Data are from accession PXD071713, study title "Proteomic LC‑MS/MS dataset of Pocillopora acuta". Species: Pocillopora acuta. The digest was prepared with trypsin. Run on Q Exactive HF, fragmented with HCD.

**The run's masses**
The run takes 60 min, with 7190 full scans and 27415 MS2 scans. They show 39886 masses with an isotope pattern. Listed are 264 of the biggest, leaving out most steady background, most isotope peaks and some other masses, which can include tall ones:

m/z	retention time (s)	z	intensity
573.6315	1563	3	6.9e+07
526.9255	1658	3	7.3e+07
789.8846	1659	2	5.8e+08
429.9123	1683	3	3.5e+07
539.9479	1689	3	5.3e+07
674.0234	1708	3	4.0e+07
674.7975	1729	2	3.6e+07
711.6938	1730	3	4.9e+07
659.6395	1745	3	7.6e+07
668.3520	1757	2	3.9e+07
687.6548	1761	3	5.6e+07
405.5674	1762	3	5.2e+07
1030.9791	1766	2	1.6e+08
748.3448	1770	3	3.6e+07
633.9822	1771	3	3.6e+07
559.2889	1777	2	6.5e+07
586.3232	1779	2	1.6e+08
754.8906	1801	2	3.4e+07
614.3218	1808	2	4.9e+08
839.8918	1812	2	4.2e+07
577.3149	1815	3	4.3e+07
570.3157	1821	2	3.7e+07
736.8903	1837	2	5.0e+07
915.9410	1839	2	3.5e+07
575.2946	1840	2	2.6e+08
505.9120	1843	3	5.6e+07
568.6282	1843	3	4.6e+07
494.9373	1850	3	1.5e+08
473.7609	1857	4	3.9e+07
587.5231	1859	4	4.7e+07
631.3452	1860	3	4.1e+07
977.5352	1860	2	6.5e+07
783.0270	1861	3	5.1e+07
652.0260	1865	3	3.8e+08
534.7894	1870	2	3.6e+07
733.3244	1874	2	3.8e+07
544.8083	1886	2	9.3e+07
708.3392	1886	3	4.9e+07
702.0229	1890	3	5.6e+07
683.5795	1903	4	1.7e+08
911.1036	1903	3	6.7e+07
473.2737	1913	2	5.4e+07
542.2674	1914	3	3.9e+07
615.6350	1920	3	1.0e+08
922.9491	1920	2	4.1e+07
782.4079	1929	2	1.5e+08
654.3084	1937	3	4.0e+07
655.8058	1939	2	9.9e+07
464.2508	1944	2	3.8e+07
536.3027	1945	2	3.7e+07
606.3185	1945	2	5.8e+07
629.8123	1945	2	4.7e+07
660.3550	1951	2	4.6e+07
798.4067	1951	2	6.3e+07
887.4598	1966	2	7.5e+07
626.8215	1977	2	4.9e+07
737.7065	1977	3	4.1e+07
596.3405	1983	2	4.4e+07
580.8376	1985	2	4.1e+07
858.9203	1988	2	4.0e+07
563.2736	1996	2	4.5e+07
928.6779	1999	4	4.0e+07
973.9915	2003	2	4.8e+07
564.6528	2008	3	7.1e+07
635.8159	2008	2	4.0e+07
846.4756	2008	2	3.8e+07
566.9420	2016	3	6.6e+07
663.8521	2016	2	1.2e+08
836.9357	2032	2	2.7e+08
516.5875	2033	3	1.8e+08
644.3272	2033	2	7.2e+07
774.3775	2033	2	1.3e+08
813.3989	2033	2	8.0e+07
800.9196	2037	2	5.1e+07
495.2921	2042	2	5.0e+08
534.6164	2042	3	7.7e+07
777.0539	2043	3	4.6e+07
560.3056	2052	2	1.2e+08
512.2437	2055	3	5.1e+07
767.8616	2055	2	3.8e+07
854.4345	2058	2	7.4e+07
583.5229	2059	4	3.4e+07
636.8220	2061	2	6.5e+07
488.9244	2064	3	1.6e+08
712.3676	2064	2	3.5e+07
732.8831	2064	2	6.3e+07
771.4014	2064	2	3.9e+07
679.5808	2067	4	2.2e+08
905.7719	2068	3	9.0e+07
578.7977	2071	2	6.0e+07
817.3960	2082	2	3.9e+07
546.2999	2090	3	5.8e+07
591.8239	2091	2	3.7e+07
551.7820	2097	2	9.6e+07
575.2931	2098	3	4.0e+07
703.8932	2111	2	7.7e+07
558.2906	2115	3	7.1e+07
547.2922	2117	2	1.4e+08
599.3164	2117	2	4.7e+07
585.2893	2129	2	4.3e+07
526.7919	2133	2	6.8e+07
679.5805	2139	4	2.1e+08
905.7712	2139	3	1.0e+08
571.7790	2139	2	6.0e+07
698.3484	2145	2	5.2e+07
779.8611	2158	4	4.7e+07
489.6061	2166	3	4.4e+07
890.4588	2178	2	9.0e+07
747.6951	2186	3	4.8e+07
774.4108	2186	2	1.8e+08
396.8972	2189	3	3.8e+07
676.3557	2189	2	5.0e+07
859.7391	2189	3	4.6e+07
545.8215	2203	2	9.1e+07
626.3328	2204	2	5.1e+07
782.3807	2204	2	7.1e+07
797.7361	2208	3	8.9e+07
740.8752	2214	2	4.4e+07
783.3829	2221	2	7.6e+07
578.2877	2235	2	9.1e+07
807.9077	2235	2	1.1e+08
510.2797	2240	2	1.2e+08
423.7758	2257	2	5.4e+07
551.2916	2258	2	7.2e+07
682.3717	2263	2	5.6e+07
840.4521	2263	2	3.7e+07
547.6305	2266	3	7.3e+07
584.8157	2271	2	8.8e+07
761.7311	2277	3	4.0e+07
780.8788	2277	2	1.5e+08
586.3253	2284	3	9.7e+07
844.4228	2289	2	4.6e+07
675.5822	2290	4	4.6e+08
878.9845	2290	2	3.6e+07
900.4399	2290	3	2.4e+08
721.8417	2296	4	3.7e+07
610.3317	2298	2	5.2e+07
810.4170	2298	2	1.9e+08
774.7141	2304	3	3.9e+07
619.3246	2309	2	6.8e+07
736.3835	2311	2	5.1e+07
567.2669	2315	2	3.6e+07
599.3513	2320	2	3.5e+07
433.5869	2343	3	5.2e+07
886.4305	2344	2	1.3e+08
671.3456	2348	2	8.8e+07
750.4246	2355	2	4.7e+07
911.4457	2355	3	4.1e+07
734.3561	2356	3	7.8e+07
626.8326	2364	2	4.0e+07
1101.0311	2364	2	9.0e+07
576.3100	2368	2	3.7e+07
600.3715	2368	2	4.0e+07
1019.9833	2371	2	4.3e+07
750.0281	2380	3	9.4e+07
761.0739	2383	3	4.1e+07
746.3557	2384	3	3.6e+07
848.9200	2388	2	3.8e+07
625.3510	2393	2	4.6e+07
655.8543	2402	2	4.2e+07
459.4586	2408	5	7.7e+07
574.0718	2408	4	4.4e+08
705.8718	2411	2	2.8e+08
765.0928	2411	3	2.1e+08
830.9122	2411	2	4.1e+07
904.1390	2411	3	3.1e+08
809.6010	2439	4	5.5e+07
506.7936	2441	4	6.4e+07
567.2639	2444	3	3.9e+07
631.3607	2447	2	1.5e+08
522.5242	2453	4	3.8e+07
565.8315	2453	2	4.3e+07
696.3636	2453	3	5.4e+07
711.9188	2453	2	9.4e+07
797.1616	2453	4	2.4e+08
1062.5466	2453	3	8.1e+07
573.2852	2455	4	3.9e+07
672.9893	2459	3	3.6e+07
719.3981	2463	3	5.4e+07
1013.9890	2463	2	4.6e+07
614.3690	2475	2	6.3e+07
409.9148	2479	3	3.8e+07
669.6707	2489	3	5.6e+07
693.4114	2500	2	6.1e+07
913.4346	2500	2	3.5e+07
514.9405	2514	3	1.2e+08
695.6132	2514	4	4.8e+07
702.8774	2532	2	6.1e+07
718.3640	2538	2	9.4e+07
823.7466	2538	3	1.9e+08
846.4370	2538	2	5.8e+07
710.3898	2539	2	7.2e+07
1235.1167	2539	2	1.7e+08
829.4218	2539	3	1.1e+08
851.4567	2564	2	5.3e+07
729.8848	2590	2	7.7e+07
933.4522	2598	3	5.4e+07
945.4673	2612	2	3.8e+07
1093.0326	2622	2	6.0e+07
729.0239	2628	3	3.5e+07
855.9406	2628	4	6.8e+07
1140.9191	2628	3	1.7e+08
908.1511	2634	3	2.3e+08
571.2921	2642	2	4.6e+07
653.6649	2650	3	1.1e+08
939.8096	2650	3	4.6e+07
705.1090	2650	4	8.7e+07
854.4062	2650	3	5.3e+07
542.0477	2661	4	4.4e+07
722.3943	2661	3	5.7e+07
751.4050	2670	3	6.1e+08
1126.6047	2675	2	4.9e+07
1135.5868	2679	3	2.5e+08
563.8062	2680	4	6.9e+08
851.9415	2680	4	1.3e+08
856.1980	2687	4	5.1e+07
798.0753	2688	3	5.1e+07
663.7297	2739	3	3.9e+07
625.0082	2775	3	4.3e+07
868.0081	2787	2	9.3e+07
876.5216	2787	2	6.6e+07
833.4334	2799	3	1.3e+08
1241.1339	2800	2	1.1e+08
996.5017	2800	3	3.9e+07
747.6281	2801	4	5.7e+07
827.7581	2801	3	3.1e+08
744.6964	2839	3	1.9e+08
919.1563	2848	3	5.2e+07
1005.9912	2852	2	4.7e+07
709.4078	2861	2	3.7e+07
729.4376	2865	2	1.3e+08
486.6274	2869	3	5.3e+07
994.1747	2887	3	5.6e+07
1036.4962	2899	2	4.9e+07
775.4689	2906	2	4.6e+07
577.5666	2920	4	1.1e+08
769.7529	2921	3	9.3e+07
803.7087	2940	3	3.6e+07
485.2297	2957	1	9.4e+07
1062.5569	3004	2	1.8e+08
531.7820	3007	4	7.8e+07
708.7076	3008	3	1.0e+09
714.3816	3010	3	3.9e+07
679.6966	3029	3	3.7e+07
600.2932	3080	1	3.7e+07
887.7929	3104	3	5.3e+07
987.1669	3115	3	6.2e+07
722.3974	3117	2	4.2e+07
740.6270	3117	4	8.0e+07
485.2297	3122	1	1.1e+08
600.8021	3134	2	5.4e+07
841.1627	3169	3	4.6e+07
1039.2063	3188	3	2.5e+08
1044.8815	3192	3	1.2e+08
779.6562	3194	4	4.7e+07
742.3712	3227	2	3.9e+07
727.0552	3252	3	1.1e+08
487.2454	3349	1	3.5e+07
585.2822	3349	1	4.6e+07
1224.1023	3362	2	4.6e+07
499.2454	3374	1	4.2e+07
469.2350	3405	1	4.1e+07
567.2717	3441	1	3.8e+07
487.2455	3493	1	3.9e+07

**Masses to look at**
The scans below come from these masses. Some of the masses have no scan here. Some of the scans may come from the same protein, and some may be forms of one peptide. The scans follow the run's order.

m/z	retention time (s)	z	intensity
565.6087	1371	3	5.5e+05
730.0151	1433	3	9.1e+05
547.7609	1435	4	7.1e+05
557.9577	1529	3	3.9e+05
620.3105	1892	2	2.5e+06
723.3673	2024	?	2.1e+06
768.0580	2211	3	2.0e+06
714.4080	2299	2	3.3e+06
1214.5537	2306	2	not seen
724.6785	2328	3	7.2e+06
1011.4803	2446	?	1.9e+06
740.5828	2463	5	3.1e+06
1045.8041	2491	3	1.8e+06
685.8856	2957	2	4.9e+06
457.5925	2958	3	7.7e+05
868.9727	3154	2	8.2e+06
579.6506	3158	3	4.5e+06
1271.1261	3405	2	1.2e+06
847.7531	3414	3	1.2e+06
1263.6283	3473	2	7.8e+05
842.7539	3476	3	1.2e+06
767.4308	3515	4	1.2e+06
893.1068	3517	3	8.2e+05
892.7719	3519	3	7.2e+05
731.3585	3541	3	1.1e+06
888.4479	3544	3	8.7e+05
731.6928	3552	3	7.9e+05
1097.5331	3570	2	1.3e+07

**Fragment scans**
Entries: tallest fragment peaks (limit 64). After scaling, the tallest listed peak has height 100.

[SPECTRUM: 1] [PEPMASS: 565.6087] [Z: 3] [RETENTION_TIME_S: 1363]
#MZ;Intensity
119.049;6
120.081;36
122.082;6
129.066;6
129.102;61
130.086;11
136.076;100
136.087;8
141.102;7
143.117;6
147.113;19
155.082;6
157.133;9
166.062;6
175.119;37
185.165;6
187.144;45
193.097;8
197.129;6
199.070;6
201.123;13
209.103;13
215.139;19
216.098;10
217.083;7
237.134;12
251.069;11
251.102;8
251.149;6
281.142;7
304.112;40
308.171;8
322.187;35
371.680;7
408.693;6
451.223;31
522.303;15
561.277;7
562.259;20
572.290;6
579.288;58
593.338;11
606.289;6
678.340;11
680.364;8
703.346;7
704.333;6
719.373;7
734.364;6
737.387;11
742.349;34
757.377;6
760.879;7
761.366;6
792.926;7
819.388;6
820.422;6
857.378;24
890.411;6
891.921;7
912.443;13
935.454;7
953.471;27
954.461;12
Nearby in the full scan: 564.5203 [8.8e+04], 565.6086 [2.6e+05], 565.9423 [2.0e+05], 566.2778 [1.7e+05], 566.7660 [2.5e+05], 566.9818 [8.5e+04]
Putative peptide: TIVHAASGTDYQEFR (0.99)
Source protein: Coactosin-like protein (pdam_00003627, A0A3M6V211, Pocillopora damicornis)
Matched peaks: y1 (175.119) | y2 (322.187) | y3 (451.223) | y4 (579.288) | y5 (742.349) | y5++ (371.680) | y6 (857.378) | b2 (215.139) | b5 (522.303) | b6 (593.338) | b7 (680.364) | b8 (737.387) | b10 (953.471) | y4-H2O (561.277) | y4-NH3 (562.259) | y4-H2O++ (281.142) | b2-H2O (197.129) | b8-H2O (719.373) | b9-H2O (820.422) | b10-H2O (935.454) | a2 (187.144) | int(TD-H2O) (199.070) | int(HA) (209.103) | int(ASG) (216.098) | int(TD) (217.083) | int(VH) (237.134) | int(VHA) (308.171) | imm. F (120.081) | imm. Y (136.076)

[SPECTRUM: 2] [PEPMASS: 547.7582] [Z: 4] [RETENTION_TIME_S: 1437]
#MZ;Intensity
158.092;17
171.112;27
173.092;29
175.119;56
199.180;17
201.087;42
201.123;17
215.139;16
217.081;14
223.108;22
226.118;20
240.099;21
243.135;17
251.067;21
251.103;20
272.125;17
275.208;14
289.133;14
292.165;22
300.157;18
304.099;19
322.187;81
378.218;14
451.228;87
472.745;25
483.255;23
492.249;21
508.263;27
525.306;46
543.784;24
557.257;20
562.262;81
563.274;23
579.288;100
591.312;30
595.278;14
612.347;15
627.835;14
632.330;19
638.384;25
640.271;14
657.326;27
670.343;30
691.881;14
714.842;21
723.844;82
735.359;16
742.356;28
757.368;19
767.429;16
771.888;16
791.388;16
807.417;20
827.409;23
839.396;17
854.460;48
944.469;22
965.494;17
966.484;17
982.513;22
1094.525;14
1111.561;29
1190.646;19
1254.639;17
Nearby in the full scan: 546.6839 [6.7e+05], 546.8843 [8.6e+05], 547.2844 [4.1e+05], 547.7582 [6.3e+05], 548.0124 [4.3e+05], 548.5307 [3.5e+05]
Against scan 1, this peptide measures about 493.20 Da heavier. The peaks in common include scan 1's y1, y2, y3, y4 and y5.
Putative peptide: YSDKTIVHAASGTDYQEFR (0.90)
Source protein: Coactosin-like protein (pdam_00003627, A0A3M6V211, Pocillopora damicornis)
Matched peaks: y1 (175.119) | y2 (322.187) | y3 (451.228) | y3++ (226.118) | y4 (579.288) | y5 (742.356) | b2 (251.103) | b5 (595.278) | b7 (807.417) | b8++ (472.745) | b9++ (508.263) | b10++ (543.784) | b14++ (723.844) | y1-NH3 (158.092) | y4-NH3 (562.262) | y15-NH3++ (839.396) | b5-H2O++ (289.133) | b13-H2O++ (657.326) | b14-H2O++ (714.842) | a2 (223.108) | int(TI) (215.139) | int(TD) (217.081)

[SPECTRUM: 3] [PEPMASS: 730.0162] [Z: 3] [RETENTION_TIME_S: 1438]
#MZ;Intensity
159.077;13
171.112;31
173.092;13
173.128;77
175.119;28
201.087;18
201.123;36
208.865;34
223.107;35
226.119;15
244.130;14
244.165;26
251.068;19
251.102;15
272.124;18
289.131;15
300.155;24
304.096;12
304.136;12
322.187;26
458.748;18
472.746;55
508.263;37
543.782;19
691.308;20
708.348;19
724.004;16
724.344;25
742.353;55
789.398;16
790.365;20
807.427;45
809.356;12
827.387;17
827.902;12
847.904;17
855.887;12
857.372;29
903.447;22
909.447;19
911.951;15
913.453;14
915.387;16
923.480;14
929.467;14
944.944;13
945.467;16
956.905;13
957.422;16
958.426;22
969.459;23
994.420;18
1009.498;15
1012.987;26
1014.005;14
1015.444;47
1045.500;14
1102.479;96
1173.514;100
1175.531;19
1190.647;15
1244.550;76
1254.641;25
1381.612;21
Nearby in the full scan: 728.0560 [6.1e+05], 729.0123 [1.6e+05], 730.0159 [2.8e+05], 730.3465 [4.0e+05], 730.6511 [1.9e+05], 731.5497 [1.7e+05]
Same neutral mass as scan 2, at another charge and at about the same time. The peaks in common include scan 2's b7, b8++, b9++, b10++, y1, y2, y3++ and y5.
Putative peptide: YSDKTIVHAASGTDYQEFR (0.99)
Source protein: Coactosin-like protein (pdam_00003627, A0A3M6V211, Pocillopora damicornis)
Matched peaks: y1 (175.119) | y2 (322.187) | y3++ (226.119) | y5 (742.353) | y6 (857.372) | y7 (958.426) | y8 (1015.444) | y9 (1102.479) | y10 (1173.514) | y11 (1244.550) | y12 (1381.612) | y12++ (691.308) | y15++ (847.904) | y16++ (911.951) | y17++ (969.459) | y18++ (1012.987) | b2 (251.102) | b6 (708.348) | b7 (807.427) | b8++ (472.746) | b9++ (508.263) | b10++ (543.782) | y16-NH3++ (903.447) | b5-H2O++ (289.131) | a2 (223.107) | parent-H2O+++ (724.004) | parent-NH3+++ (724.344) | int(AS) (159.077) | int(DK) (244.130)

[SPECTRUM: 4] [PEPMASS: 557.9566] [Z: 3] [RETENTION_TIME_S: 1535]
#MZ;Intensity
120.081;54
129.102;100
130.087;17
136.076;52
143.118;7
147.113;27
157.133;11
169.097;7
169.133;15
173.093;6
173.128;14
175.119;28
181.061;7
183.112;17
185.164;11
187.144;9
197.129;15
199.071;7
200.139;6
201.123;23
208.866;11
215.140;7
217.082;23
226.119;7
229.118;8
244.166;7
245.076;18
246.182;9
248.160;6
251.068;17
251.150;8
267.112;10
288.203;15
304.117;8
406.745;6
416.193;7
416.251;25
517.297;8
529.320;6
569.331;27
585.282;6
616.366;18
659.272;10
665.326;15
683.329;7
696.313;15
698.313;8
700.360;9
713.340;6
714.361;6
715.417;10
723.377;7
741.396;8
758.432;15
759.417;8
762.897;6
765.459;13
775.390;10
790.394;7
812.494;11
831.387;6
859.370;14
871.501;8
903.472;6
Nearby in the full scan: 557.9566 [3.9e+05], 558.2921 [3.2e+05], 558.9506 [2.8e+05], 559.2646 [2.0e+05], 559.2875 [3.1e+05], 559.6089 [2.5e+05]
Putative peptide: MEIHGQYPVVTPATK via the M+1 peak (0.99)
Source protein: Cleavage and polyadenylation specificity factor subunit 6 (pdam_00013792, A0A3M6UGH2, Pocillopora damicornis)
Matched peaks: y1 (147.113) | y2 (248.160) | y4 (416.251) | y5 (517.297) | y6 (616.366) | y8 (812.494) | y8++ (406.745) | b6 (696.313) | b7 (859.370) | y1-H2O (129.102) | y1-NH3 (130.087) | imm. Y (136.076)

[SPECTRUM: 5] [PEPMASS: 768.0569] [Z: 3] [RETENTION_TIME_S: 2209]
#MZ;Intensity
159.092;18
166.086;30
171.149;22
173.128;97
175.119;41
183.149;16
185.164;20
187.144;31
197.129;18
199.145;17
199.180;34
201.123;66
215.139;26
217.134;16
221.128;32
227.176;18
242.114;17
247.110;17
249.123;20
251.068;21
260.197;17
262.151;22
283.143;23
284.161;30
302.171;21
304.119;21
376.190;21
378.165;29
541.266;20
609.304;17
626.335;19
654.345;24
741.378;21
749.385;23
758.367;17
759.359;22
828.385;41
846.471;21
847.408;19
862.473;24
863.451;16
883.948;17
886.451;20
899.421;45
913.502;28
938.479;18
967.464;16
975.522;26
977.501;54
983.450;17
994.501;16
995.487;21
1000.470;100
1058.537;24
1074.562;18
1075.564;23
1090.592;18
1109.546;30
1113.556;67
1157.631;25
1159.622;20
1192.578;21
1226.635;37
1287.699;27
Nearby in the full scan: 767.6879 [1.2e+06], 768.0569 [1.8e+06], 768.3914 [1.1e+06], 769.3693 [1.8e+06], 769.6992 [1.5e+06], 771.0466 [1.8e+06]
Putative peptide: SLTFSPDSQLLITASDDNHIK (0.99)
Source protein: Uncharacterized protein (pdam_00003947, A0A3M6U6P4, Pocillopora damicornis)
Matched peaks: y2 (260.197) | y7 (828.385) | y8 (899.421) | y9 (1000.470) | y10 (1113.556) | y11 (1226.635) | y16++ (883.948) | b2 (201.123) | b3 (302.171) | y5-NH3 (609.304) | y9-NH3 (983.450) | b3-H2O (284.161) | a2 (173.128) | int(PDSQLL) (654.345)

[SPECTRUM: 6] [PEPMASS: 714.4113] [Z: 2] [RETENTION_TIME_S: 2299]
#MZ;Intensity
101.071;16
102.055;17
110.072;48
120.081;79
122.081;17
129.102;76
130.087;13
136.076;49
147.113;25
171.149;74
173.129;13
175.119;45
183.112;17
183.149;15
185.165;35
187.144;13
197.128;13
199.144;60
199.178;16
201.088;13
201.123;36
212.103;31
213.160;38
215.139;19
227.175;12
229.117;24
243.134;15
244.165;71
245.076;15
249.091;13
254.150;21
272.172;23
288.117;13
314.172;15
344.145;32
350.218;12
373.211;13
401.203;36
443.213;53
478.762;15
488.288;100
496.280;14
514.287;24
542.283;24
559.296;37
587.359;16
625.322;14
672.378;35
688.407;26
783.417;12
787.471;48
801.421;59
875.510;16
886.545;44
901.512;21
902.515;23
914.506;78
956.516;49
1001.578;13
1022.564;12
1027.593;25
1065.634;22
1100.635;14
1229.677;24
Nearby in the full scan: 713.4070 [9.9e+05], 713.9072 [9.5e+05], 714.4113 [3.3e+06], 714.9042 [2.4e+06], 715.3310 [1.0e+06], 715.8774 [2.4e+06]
Putative peptide: VVEDVVVTVPFPK (0.99)
Source protein: MHD domain-containing protein (PMEA_00032375, A0AAU9XXH7, Pocillopora meandrina)
Matched peaks: y1 (147.113) | y2 (244.165) | y4 (488.288) | y5 (587.359) | y6 (688.407) | y7 (787.471) | y8 (886.545) | y10 (1100.635) | y11 (1229.677) | b2 (199.144) | b4 (443.213) | b5 (542.283) | y1-H2O (129.102) | y1-NH3 (130.087) | a2 (171.149) | a5 (514.287) | int(DVV) (314.172) | int(VED) (344.145) | imm. E (102.055) | imm. F (120.081)

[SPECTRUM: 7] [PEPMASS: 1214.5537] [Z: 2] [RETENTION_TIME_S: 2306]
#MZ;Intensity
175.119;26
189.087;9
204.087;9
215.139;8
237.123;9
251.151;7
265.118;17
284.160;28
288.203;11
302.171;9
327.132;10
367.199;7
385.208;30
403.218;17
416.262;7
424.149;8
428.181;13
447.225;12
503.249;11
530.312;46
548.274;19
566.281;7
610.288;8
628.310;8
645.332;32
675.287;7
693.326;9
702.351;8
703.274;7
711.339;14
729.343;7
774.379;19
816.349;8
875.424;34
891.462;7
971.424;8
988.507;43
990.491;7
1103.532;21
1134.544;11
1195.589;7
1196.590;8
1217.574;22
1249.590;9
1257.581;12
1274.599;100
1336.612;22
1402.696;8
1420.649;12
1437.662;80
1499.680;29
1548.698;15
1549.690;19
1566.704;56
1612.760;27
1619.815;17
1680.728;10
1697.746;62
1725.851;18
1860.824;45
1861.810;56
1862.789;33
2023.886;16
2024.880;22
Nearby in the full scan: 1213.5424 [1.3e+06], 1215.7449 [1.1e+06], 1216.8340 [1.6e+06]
Putative peptide: AC[+57.0215]GADEVILYSDQDFVQEVNR (0.90)
Source protein: Enoyl reductase (ER) domain-containing protein (pdam_00018713, A0A3M6TYP5, Pocillopora damicornis)
Matched peaks: y1 (175.119) | y5 (645.332) | y7 (891.462) | y9 (1134.544) | y10 (1249.590) | y11 (1336.612) | y12 (1499.680) | y13 (1612.760) | y14 (1725.851) | b7 (703.274) | b8 (816.349) | y5-NH3 (628.310) | b18-NH3 (2023.886) | b18-NH3 M+1 (2024.880)

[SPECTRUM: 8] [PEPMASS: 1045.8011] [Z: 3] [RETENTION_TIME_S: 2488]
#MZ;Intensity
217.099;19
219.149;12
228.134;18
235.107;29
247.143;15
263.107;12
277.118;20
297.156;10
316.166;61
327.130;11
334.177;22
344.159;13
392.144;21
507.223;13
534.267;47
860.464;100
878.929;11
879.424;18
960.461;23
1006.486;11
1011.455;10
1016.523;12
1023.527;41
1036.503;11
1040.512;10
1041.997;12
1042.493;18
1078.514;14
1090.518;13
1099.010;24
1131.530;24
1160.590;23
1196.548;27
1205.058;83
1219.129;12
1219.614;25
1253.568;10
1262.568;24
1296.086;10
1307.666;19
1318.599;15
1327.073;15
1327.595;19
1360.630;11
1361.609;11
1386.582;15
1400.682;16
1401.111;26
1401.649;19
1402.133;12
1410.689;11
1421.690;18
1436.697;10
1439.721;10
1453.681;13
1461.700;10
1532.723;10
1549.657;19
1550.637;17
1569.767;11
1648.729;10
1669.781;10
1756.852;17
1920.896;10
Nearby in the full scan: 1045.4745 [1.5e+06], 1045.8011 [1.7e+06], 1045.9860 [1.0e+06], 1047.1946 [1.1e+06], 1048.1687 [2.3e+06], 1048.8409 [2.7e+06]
Putative peptide: FSVFEDPDNYYSTFNFHYPTKPFDR via the M+2 peak (0.99)
Source protein: Phospholipase A2 (pdam_00013322, A0A3M6UPD8, Pocillopora damicornis)
Matched peaks: y4 (534.267) | y7 (860.464) | y8 (1023.527) | y9 (1160.590) | y10 (1307.666) | y11 (1421.690) | y14 (1756.852) | y14++ (878.929) | y15++ (960.461) | y16++ (1041.997) | y17++ (1099.010) | y19++ (1205.058) | y20++ (1262.568) | y21++ (1327.073) | b2 (235.107) | b3 (334.177) | y8-NH3 (1006.486) | y17-NH3++ (1090.518) | y19-NH3++ (1196.548) | y20-H2O++ (1253.568) | b2-H2O (217.099) | b3-H2O (316.166) | int(VF-CO) (219.149) | int(VF) (247.143) | int(FE) (277.118) | int(PDN) (327.130) | int(FED) (392.144) | y14++ M+1 (879.424) | y16++ M+1 (1042.493)

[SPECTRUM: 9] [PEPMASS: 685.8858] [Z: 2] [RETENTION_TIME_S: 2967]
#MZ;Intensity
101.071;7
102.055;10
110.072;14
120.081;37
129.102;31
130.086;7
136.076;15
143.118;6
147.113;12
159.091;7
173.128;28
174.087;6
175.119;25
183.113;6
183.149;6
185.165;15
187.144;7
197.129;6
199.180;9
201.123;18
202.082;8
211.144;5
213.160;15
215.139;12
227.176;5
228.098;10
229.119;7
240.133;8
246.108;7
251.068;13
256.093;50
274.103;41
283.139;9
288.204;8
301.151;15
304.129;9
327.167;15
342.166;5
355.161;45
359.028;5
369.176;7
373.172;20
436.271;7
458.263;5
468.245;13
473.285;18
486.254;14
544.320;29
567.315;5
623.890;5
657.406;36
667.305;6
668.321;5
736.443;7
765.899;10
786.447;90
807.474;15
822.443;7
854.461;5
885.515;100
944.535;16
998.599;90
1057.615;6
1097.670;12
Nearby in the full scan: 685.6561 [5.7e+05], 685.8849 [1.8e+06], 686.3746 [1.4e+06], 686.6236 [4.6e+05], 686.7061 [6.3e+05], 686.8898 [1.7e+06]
Putative peptide: DGTVLVELANALR (0.99)
Source protein: Calponin-homology (CH) domain-containing protein (pdam_00001599, A0A3M6U507, Pocillopora damicornis)
Matched peaks: y1 (175.119) | y2 (288.204) | y4 (473.285) | y5 (544.320) | y6 (657.406) | y7 (786.447) | y8 (885.515) | y9 (998.599) | y10 (1097.670) | b3 (274.103) | b4 (373.172) | b5 (486.254) | b3-H2O (256.093) | b4-H2O (355.161) | b5-H2O (468.245) | b6-H2O (567.315) | a3 (246.108) | a5 (458.263) | int(TV-CO) (173.128) | int(TV-H2O) (183.113) | int(VL-CO) (185.165) | int(TV) (201.123) | int(VL) (213.160) | int(VE) (229.119) | imm. E (102.055)

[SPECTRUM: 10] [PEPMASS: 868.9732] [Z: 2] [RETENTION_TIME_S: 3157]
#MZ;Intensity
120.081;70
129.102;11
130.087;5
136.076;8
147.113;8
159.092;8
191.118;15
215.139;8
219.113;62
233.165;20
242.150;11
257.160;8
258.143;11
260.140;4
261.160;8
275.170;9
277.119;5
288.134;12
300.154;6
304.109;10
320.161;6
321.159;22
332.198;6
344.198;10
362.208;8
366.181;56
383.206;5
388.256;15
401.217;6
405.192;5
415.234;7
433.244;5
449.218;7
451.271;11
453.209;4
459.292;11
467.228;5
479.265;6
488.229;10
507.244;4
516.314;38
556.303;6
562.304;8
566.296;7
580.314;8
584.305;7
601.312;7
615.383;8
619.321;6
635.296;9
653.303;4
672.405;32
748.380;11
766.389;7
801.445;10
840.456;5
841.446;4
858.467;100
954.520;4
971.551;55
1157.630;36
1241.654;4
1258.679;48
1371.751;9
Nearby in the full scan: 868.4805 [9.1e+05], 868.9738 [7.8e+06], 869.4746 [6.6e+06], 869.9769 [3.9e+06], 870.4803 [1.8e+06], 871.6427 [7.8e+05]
Putative peptide: FAFITWIGEGVGALQK (0.99)
Source protein: Coactosin-like protein (pdam_00003627, A0A3M6V211, Pocillopora damicornis)
Matched peaks: y1 (147.113) | y2 (275.170) | y3 (388.256) | y4 (459.292) | y5 (516.314) | y6 (615.383) | y7 (672.405) | y8 (801.445) | y9 (858.467) | y10 (971.551) | y11 (1157.630) | y12 (1258.679) | y13 (1371.751) | b2 (219.113) | b3 (366.181) | b4 (479.265) | b5 (580.314) | b6 (766.389) | y1-H2O (129.102) | y1-NH3 (130.087) | y2-H2O (257.160) | y2-NH3 (258.143) | y9-H2O (840.456) | y9-NH3 (841.446) | y10-NH3 (954.520) | y12-NH3 (1241.654) | b5-H2O (562.304) | b6-H2O (748.380) | a2 (191.118) | a4 (451.271) | int(IT) (215.139) | int(FI-CO) (233.165) | int(LQ) (242.150) | int(TW-CO) (260.140) | int(FI) (261.160) | int(TW) (288.134) | int(IGE) (300.154) | int(AFI) (332.198) | int(FIT-H2O) (344.198) | int(FIT) (362.208) | int(ITW-H2O) (383.206) | int(ITW) (401.217) | int(AFIT) (433.244) | imm. F (120.081) | imm. W (159.092)

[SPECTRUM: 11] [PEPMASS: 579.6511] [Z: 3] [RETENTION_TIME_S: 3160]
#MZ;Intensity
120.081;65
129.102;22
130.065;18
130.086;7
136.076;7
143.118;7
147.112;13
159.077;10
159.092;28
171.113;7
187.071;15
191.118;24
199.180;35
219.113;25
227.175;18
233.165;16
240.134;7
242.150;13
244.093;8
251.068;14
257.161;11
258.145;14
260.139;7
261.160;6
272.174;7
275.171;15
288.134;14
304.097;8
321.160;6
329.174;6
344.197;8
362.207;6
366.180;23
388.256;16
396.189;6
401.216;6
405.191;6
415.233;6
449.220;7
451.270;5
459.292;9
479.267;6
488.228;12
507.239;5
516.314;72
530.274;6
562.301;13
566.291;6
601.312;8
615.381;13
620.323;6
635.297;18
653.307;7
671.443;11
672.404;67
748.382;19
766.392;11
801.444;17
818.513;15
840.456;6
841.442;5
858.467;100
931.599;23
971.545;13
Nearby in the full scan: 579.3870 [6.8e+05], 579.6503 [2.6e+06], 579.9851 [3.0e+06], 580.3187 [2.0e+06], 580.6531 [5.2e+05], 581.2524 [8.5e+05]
The same neutral mass as scan 10, in a different charge state and at about the same time. The peaks in common include that scan's y3, y4, y5, y6, y7, y8, y9 and y10.
Putative peptide: FAFITWIGEGVGALQK (0.99)
Source protein: Coactosin-like protein (pdam_00003627, A0A3M6V211, Pocillopora damicornis)
Matched peaks: y1 (147.112) | y2 (275.171) | y3 (388.256) | y4 (459.292) | y5 (516.314) | y6 (615.381) | y7 (672.404) | y8 (801.444) | y9 (858.467) | y10 (971.545) | b2 (219.113) | b3 (366.180) | b4 (479.267) | b6 (766.392) | y1-H2O (129.102) | y1-NH3 (130.086) | y2-H2O (257.161) | y2-NH3 (258.145) | y9-H2O (840.456) | y9-NH3 (841.442) | b5-H2O (562.301) | b6-H2O (748.382) | a2 (191.118) | a4 (451.270) | int(IG-CO) (143.118) | int(GE-CO) (159.077) | int(IG) (171.113) | int(GE) (187.071) | int(FI-CO) (233.165) | int(LQ) (242.150) | int(GEG) (244.093) | int(TW-CO) (260.139) | int(FI) (261.160) | int(TW) (288.134) | int(FIT-H2O) (344.197) | int(FIT) (362.207) | int(ITW) (401.216) | imm. F (120.081) | imm. W (159.092)

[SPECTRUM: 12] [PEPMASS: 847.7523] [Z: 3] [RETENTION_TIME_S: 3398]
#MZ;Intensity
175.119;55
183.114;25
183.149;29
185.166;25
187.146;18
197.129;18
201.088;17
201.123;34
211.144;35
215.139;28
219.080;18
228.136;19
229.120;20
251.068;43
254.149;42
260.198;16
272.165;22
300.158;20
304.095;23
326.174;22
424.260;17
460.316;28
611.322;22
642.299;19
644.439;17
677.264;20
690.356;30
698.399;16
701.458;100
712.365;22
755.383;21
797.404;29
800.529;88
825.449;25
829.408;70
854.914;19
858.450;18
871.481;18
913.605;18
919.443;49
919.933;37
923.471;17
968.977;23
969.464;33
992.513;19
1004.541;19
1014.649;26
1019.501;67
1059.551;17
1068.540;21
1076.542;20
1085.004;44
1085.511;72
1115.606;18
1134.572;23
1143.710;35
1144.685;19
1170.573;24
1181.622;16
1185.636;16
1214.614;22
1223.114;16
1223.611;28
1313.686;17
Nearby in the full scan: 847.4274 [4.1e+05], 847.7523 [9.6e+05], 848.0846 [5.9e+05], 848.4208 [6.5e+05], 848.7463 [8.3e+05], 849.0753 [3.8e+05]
Putative peptide: AM[+15.9949]SDANAGDYESGIETLVGAISLIK (0.90)
Source protein: Cleavage and polyadenylation specificity factor subunit 6 (pdam_00013792, A0A3M6UGH2, Pocillopora damicornis)
Matched peaks: y2 (260.198) | y3++ (187.146) | y4 (460.316) | y6 (644.439) | y7 (701.458) | y8 (800.529) | y9 (913.605) | y10 (1014.649) | y11 (1143.710) | b2 (219.080) | b7 (677.264) | int(VGA) (228.136) | int(AIS-H2O) (254.149) | int(AIS) (272.165) | int(GIE) (300.158)

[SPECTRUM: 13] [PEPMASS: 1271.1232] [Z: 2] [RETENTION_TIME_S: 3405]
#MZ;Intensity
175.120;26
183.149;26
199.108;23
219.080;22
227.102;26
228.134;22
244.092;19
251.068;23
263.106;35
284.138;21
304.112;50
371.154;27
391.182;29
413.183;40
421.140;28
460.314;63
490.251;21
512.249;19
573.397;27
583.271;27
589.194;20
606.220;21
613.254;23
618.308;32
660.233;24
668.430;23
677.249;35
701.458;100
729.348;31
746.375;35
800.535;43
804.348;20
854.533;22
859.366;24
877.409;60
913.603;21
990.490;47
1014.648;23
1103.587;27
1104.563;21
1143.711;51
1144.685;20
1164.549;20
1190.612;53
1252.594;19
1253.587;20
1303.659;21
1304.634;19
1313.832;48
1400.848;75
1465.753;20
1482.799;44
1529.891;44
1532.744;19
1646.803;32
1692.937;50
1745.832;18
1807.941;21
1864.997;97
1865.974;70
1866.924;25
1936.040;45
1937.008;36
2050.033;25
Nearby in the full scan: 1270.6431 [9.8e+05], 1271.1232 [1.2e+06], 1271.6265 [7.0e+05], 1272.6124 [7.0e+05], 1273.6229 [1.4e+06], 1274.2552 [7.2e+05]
The same neutral mass as scan 12, at another charge and at about the same time. Recurring here: that scan's b2, b7, y4, y7, y8, y9, y10 and y11.
Putative peptide: AM[+15.9949]SDANAGDYESGIETLVGAISLIK (0.99)
Source protein: Cleavage and polyadenylation specificity factor subunit 6 (pdam_00013792, A0A3M6UGH2, Pocillopora damicornis)
Matched peaks: y4 (460.314) | y5 (573.397) | y7 (701.458) | y8 (800.535) | y9 (913.603) | y10 (1014.648) | y11 (1143.711) | y14 (1400.848) | y15 (1529.891) | y16 (1692.937) | y17 (1807.941) | y18 (1864.997) | y19 (1936.040) | y20 (2050.033) | b2 (219.080) | b4 (421.140) | b6 (606.220) | b7 (677.249) | b6-NH3 (589.194) | b7-CH4SO (613.254) | b7-NH3 (660.233) | int(VGA) (228.134) | int(AGD) (244.092)

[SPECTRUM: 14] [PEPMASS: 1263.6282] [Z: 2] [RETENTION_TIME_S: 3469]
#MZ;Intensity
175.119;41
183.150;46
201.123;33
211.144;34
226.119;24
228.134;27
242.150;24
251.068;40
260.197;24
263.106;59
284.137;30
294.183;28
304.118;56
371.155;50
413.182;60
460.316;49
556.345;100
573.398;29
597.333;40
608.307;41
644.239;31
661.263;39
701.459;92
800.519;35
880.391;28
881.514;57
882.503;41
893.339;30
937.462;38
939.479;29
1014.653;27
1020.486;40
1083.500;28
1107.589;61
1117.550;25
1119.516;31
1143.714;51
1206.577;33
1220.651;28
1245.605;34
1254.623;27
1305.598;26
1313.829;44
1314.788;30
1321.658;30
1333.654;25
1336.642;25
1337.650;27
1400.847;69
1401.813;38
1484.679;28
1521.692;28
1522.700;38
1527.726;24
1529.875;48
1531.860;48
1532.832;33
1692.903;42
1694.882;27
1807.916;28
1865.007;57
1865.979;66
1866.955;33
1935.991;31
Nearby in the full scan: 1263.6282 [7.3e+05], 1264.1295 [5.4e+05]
Putative peptide: AMSDANAGDYESGIETLVGAISLIK via the M+1 peak (0.99)
Source protein: Cleavage and polyadenylation specificity factor subunit 6 (pdam_00013792, A0A3M6UGH2, Pocillopora damicornis)
Matched peaks: y2 (260.197) | y4 (460.316) | y5 (573.398) | y7 (701.459) | y8 (800.519) | y10 (1014.653) | y11 (1143.714) | y13 (1313.829) | y14 (1400.847) | y15 (1529.875) | y18 (1865.007) | y19 (1935.991) | b7 (661.263) | b7-NH3 (644.239) | parent-NH3++ (1254.623) | int(VGA) (228.134) | int(GAI) (242.150)

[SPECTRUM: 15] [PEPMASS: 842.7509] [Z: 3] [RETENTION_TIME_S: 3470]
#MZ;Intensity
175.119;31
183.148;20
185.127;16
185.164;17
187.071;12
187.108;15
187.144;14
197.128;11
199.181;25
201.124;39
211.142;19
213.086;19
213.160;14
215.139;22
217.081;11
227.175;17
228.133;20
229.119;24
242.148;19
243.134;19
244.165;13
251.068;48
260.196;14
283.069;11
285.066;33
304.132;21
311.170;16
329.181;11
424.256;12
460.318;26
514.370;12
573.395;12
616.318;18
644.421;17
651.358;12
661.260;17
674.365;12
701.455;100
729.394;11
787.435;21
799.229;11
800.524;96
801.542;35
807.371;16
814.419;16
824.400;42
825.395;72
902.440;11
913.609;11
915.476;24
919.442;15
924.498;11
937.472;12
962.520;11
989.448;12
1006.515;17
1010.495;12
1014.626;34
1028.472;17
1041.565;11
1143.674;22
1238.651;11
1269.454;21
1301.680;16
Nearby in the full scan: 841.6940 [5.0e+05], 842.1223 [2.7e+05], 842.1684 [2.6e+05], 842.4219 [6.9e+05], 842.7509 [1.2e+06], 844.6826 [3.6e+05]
Putative peptide: AMSDANAGDYESGIETLVGAISLIK via the M+1 peak (0.90)
Source protein: Cleavage and polyadenylation specificity factor subunit 6 (pdam_00013792, A0A3M6UGH2, Pocillopora damicornis)
Matched peaks: y2 (260.196) | y3++ (187.144) | y4 (460.318) | y5 (573.395) | y7 (701.455) | y8 (800.524) | y9 (913.609) | b7 (661.260) | b13 (1269.454) | int(VGA) (228.133) | int(GAI) (242.148) | int(GAIS) (329.181)

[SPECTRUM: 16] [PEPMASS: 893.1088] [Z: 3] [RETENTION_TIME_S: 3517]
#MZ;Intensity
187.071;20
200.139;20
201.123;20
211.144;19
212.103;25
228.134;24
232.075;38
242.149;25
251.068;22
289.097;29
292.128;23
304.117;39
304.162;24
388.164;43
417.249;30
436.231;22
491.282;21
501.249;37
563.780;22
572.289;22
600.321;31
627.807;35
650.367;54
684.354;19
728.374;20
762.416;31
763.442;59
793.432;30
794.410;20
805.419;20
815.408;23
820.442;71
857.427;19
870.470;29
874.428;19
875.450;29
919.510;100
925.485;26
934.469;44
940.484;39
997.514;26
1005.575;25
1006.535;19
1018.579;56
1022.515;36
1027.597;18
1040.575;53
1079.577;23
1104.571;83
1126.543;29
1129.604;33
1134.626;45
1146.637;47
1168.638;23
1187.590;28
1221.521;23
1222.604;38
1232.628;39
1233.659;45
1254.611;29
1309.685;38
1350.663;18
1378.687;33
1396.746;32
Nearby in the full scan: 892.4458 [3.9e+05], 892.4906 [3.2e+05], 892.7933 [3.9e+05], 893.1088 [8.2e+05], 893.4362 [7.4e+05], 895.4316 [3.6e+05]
Putative peptide: C[+57.0215]QVLVQSLQDC[+57.0215]LQGLEM[+15.9949]QLLER via the M+1 peak (0.95)
Source protein: Cleavage and polyadenylation specificity factor subunit 6 (pdam_00013792, A0A3M6UGH2, Pocillopora damicornis)
Matched peaks: y2 (304.162) | y3 (417.249) | y6 (805.419) | y7 (934.469) | y9 (1104.571) | y10 (1232.628) | b2 (289.097) | b3 (388.164) | b4 (501.249) | b5 (600.321) | b6 (728.374) | b7 (815.408) | y7-CH4SO (870.470) | y9-CH4SO (1040.575) | y10-CH4SO (1168.638)

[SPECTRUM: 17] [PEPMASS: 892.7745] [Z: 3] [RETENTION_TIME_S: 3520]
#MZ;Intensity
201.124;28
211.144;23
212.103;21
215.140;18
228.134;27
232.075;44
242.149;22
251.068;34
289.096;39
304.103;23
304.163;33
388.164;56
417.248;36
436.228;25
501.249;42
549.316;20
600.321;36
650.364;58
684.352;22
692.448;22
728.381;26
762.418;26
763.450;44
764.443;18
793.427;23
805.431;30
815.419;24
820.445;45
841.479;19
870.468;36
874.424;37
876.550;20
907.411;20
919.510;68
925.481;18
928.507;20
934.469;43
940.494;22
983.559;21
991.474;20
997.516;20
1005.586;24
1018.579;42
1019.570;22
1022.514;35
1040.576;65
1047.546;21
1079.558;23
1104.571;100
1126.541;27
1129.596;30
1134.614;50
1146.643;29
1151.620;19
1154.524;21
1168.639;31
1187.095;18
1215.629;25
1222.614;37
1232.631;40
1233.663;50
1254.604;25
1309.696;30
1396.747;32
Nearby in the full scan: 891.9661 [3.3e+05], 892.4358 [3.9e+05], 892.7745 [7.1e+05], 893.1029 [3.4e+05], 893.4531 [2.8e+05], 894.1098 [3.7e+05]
Putative peptide: C[+57.0215]QVLVQSLQDC[+57.0215]LQGLEM[+15.9949]QLLER (0.99)
Source protein: Cleavage and polyadenylation specificity factor subunit 6 (pdam_00013792, A0A3M6UGH2, Pocillopora damicornis)
Matched peaks: y2 (304.163) | y3 (417.248) | y6 (805.431) | y7 (934.469) | y8 (1047.546) | y9 (1104.571) | y10 (1232.631) | b2 (289.096) | b3 (388.164) | b4 (501.249) | b5 (600.321) | b6 (728.381) | b7 (815.419) | b8 (928.507) | y7-CH4SO (870.468) | y8-CH4SO (983.559) | y9-CH4SO (1040.576) | y10-CH4SO (1168.639)

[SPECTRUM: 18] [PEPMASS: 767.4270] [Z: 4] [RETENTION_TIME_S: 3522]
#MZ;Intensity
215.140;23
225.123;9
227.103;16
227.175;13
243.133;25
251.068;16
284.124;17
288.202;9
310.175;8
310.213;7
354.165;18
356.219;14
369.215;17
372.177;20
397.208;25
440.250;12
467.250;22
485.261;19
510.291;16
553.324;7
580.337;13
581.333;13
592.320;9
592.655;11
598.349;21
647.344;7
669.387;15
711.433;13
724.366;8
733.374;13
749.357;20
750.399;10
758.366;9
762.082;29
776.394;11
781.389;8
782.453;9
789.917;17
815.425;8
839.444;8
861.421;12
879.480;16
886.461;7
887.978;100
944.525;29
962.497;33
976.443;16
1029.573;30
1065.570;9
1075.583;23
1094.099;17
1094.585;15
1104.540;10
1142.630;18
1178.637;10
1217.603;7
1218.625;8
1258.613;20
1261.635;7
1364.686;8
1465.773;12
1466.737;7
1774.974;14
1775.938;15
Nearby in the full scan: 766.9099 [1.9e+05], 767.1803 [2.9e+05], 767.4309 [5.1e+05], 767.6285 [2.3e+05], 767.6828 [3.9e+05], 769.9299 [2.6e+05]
Putative peptide: ELELLIAPEGIIPVLTFLKDHTNAQYK via the M+1 peak (0.99)
Source protein: NADH dehydrogenase [ubiquinone] iron-sulfur protein 3, mitochondrial (PMEA_00028719, A0AAU9W4R9, Pocillopora meandrina)
Matched peaks: y2 (310.175) | y6 (724.366) | y7 (861.421) | y8 (976.443) | y9 (1104.540) | y10 (1217.603) | y11 (1364.686) | y12++ (733.374) | y13++ (789.917) | y14++ (839.444) | y15 (1774.974) | y15++ (887.978) | y15+++ (592.320) | y16++ (944.525) | y18++ (1029.573) | y19++ (1094.099) | y20++ (1142.630) | y20+++ (762.082) | b2 (243.133) | b3 (372.177) | b4 (485.261) | b5 (598.349) | b6 (711.433) | b7 (782.453) | b10 (1065.570) | y13-NH3++ (781.389) | y15-NH3++ (879.480) | b2-H2O (225.123) | b3-H2O (354.165) | b4-H2O (467.250) | b5-H2O (580.337) | a2 (215.140) | int(PE) (227.103) | int(LL) (227.175) | int(PEG) (284.124) | int(IPV) (310.213) | int(LEL) (356.219) | int(PEGI) (397.208) | int(PEGII) (510.291) | y15+++ M+1 (592.655)

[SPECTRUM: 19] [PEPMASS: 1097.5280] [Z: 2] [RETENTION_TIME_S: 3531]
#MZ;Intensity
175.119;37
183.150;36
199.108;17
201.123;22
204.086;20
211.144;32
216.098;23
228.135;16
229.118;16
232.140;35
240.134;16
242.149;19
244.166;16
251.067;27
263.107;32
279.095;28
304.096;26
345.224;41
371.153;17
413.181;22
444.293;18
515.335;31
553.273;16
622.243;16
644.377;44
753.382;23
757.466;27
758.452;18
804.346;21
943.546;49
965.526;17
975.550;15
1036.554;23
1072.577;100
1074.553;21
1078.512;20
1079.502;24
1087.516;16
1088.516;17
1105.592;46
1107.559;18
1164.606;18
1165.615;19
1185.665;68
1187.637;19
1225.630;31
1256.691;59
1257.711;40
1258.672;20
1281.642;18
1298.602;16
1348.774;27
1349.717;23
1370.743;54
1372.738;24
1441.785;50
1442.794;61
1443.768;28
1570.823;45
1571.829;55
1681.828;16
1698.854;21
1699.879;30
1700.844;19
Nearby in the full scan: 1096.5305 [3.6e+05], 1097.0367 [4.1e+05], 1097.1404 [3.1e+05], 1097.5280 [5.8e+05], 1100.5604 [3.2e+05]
Putative peptide: YDSQQEANAIEWIEAVLGR via the M+2 peak (0.60); YDSQQ[+0.9840]EANAIEWIEAVLGR via the M+1 peak (0.15); YDSQ[+0.9840]QEANAIEWIEAVLGR via the M+1 peak (0.10)
Source protein: Calponin-homology (CH) domain-containing protein (pdam_00001599, A0A3M6U507, Pocillopora damicornis)
Matched peaks for the leading candidate: y1 (175.119) | y2 (232.140) | y3 (345.224) | y4 (444.293) | y5 (515.335) | y6 (644.377) | y7 (757.466) | y8 (943.546) | y9 (1072.577) | y10 (1185.665) | y11 (1256.691) | y12 (1370.743) | y13 (1441.785) | y14 (1570.823) | y15 (1698.854) | b2 (279.095) | b5 (622.243) | y15-NH3 (1681.828) | parent-H2O++ (1087.516) | int(SQ) (216.098) | y13 M+1 (1442.794) | y14 M+1 (1571.829)

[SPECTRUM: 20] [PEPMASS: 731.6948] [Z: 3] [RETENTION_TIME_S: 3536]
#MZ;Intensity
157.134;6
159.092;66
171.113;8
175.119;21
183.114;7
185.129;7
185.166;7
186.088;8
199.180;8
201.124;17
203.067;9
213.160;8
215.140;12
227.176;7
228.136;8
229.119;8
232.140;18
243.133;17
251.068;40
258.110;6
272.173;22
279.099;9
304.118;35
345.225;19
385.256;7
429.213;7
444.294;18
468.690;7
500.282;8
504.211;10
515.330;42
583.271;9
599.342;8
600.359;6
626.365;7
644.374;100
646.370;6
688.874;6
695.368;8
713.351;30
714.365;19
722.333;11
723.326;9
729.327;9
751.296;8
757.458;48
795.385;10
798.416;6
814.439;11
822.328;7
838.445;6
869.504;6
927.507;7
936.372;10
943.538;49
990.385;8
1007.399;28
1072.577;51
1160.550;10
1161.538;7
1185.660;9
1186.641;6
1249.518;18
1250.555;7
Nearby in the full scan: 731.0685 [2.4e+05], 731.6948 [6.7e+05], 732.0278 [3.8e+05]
Putative peptide: YDSQQEANAIEWIEAVLGR via the M+1 peak (0.99)
Source protein: Calponin-homology (CH) domain-containing protein (pdam_00001599, A0A3M6U507, Pocillopora damicornis)
Matched peaks: y1 (175.119) | y2 (232.140) | y3 (345.225) | y4 (444.294) | y5 (515.330) | y6 (644.374) | y7 (757.458) | y8 (943.538) | y9 (1072.577) | y10 (1185.660) | b2 (279.099) | b6 (751.296) | b7 (822.328) | b8 (936.372) | b9 (1007.399) | y6-H2O (626.365) | b9-NH3 (990.385) | int(AI-CO) (157.134) | int(AV) (171.113) | int(AI) (185.129) | int(VL-CO) (185.166) | int(AN) (186.088) | int(DS) (203.067) | int(VL) (213.160) | int(IE-CO) (215.140) | int(IE) (243.133) | int(QE) (258.110) | int(IEW) (429.213) | imm. W (159.092)

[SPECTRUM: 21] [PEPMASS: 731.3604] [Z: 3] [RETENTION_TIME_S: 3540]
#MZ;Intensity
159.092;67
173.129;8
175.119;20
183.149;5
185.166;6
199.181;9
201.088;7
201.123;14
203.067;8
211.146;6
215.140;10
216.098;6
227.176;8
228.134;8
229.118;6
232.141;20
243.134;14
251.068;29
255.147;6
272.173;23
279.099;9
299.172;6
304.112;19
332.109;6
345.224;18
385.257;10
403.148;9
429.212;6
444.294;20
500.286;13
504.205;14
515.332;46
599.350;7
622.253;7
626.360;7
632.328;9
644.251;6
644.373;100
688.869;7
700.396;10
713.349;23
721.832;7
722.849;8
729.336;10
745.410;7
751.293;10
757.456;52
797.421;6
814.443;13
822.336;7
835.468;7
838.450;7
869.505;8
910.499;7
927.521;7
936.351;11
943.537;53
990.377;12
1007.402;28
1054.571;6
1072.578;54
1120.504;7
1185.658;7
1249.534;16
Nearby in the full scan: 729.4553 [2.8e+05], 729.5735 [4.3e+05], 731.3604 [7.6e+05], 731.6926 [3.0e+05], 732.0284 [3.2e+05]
Putative peptide: YDSQQEANAIEWIEAVLGR (0.99)
Source protein: Calponin-homology (CH) domain-containing protein (pdam_00001599, A0A3M6U507, Pocillopora damicornis)
Matched peaks: y1 (175.119) | y2 (232.141) | y3 (345.224) | y4 (444.294) | y5 (515.332) | y6 (644.373) | y7 (757.456) | y8 (943.537) | y9 (1072.578) | y10 (1185.658) | b2 (279.099) | b5 (622.253) | b6 (751.293) | b7 (822.336) | b9 (1007.402) | b11 (1249.534) | y6-H2O (626.360) | y9-H2O (1054.571) | b9-NH3 (990.377) | int(EA) (201.088) | int(DS) (203.067) | int(IE-CO) (215.140) | int(SQ) (216.098) | int(IE) (243.134) | int(NAI) (299.172) | int(IEW) (429.212) | imm. W (159.092)

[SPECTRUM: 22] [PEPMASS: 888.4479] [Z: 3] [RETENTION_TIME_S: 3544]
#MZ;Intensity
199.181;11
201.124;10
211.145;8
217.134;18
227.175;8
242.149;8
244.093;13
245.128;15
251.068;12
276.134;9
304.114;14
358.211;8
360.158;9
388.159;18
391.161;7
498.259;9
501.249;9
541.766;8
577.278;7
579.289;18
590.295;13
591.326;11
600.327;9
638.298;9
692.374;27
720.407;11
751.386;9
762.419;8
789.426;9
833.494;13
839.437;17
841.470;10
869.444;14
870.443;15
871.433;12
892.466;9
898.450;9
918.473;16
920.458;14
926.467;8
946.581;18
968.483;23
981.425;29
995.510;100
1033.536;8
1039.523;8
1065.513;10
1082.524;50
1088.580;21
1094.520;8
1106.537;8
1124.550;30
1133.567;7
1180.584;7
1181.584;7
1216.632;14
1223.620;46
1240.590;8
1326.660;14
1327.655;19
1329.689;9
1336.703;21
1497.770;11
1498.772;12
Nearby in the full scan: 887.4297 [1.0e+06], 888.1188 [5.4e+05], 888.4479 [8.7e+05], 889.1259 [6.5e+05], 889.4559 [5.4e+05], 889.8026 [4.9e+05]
Putative peptide: C[+57.0215]QVLVQSLQDC[+57.0215]LQGLEMQLLER via the M+3 peak (0.85)
Source protein: Cleavage and polyadenylation specificity factor subunit 6 (pdam_00013792, A0A3M6UGH2, Pocillopora damicornis)
Matched peaks: y6 (789.426) | y7 (918.473) | y9 (1088.580) | y10 (1216.632) | b3 (388.159) | b4 (501.249) | b5 (600.327) | b9-NH3 (1039.523)
Looks chimeric with: HVDNILFENPFIVEPFLNYWR (3+, m/z 888.12): b5 (579.289) | b6 (692.374) | y5 (751.386) | b7 (839.437) | y6 (898.450) | b8 (968.483) | y7 (995.510) | b9 (1082.524) | y8 (1124.550) | y9 (1223.620) | y10 (1336.703)

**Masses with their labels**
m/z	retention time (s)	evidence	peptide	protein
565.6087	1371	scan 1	TIVHAASGTDYQEFR	Coactosin-like protein (A0A3M6V211)
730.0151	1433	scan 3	YSDKTIVHAASGTDYQEFR	Coactosin-like protein (A0A3M6V211)
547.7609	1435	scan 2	YSDKTIVHAASGTDYQEFR	Coactosin-like protein (A0A3M6V211)
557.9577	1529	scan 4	MEIHGQYPVVTPATK via the M+1 peak	Cleavage and polyadenylation specificity factor subunit 6 (A0A3M6UGH2)
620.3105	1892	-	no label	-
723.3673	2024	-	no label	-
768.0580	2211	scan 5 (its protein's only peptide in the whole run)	SLTFSPDSQLLITASDDNHIK	Uncharacterized protein (A0A3M6U6P4) (rests on one peptide)
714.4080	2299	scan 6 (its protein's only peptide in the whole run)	VVEDVVVTVPFPK	MHD domain-containing protein (A0AAU9XXH7) (rests on one peptide)
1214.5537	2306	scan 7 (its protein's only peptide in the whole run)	AC[+57.0215]GADEVILYSDQDFVQEVNR	Enoyl reductase (ER) domain-containing protein (A0A3M6TYP5) (rests on one peptide)
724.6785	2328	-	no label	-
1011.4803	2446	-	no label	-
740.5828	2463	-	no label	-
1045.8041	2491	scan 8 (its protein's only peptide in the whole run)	FSVFEDPDNYYSTFNFHYPTKPFDR via the M+2 peak	Phospholipase A2 (A0A3M6UPD8) (rests on one peptide)
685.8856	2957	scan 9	DGTVLVELANALR	Calponin-homology (CH) domain-containing protein (A0A3M6U507)
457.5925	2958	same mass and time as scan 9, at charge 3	DGTVLVELANALR	Calponin-homology (CH) domain-containing protein (A0A3M6U507)
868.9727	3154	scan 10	FAFITWIGEGVGALQK	Coactosin-like protein (A0A3M6V211)
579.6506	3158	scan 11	FAFITWIGEGVGALQK	Coactosin-like protein (A0A3M6V211)
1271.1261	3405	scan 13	AM[+15.9949]SDANAGDYESGIETLVGAISLIK	Cleavage and polyadenylation specificity factor subunit 6 (A0A3M6UGH2)
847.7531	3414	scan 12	AM[+15.9949]SDANAGDYESGIETLVGAISLIK	Cleavage and polyadenylation specificity factor subunit 6 (A0A3M6UGH2)
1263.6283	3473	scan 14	AMSDANAGDYESGIETLVGAISLIK via the M+1 peak	Cleavage and polyadenylation specificity factor subunit 6 (A0A3M6UGH2)
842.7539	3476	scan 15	AMSDANAGDYESGIETLVGAISLIK via the M+1 peak	Cleavage and polyadenylation specificity factor subunit 6 (A0A3M6UGH2)
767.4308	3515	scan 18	ELELLIAPEGIIPVLTFLKDHTNAQYK via the M+1 peak	NADH dehydrogenase [ubiquinone] iron-sulfur protein 3, mitochondrial (A0AAU9W4R9)
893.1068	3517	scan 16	C[+57.0215]QVLVQSLQDC[+57.0215]LQGLEM[+15.9949]QLLER via the M+1 peak	Cleavage and polyadenylation specificity factor subunit 6 (A0A3M6UGH2)
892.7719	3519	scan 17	C[+57.0215]QVLVQSLQDC[+57.0215]LQGLEM[+15.9949]QLLER	Cleavage and polyadenylation specificity factor subunit 6 (A0A3M6UGH2)
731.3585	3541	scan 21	YDSQQEANAIEWIEAVLGR	Calponin-homology (CH) domain-containing protein (A0A3M6U507)
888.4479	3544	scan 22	C[+57.0215]QVLVQSLQDC[+57.0215]LQGLEMQLLER via the M+3 peak	Cleavage and polyadenylation specificity factor subunit 6 (A0A3M6UGH2)
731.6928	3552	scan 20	YDSQQEANAIEWIEAVLGR via the M+1 peak	Calponin-homology (CH) domain-containing protein (A0A3M6U507)
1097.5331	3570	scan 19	YDSQQEANAIEWIEAVLGR via the M+2 peak (uncertain)	Calponin-homology (CH) domain-containing protein (A0A3M6U507)

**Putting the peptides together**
- Scans 1, 2, 3, 10 and 11: 3 peptides of Coactosin-like protein (pdam_00003627, A0A3M6V211, Pocillopora damicornis). These scans cover residues 30-48 and 75-90 of its 140 residues.
- Scans 4, 12, 13, 14, 15, 16, 17 and 22: 3 peptides of Cleavage and polyadenylation specificity factor subunit 6 (pdam_00013792, A0A3M6UGH2, Pocillopora damicornis). These scans cover residues 169-183, 393-417 and 427-448 of its 506 residues.
- Scans 9, 19, 20 and 21: 2 peptides of Calponin-homology (CH) domain-containing protein (pdam_00001599, A0A3M6U507, Pocillopora damicornis). These scans cover residues 22-40 and 58-70 of its 205 residues.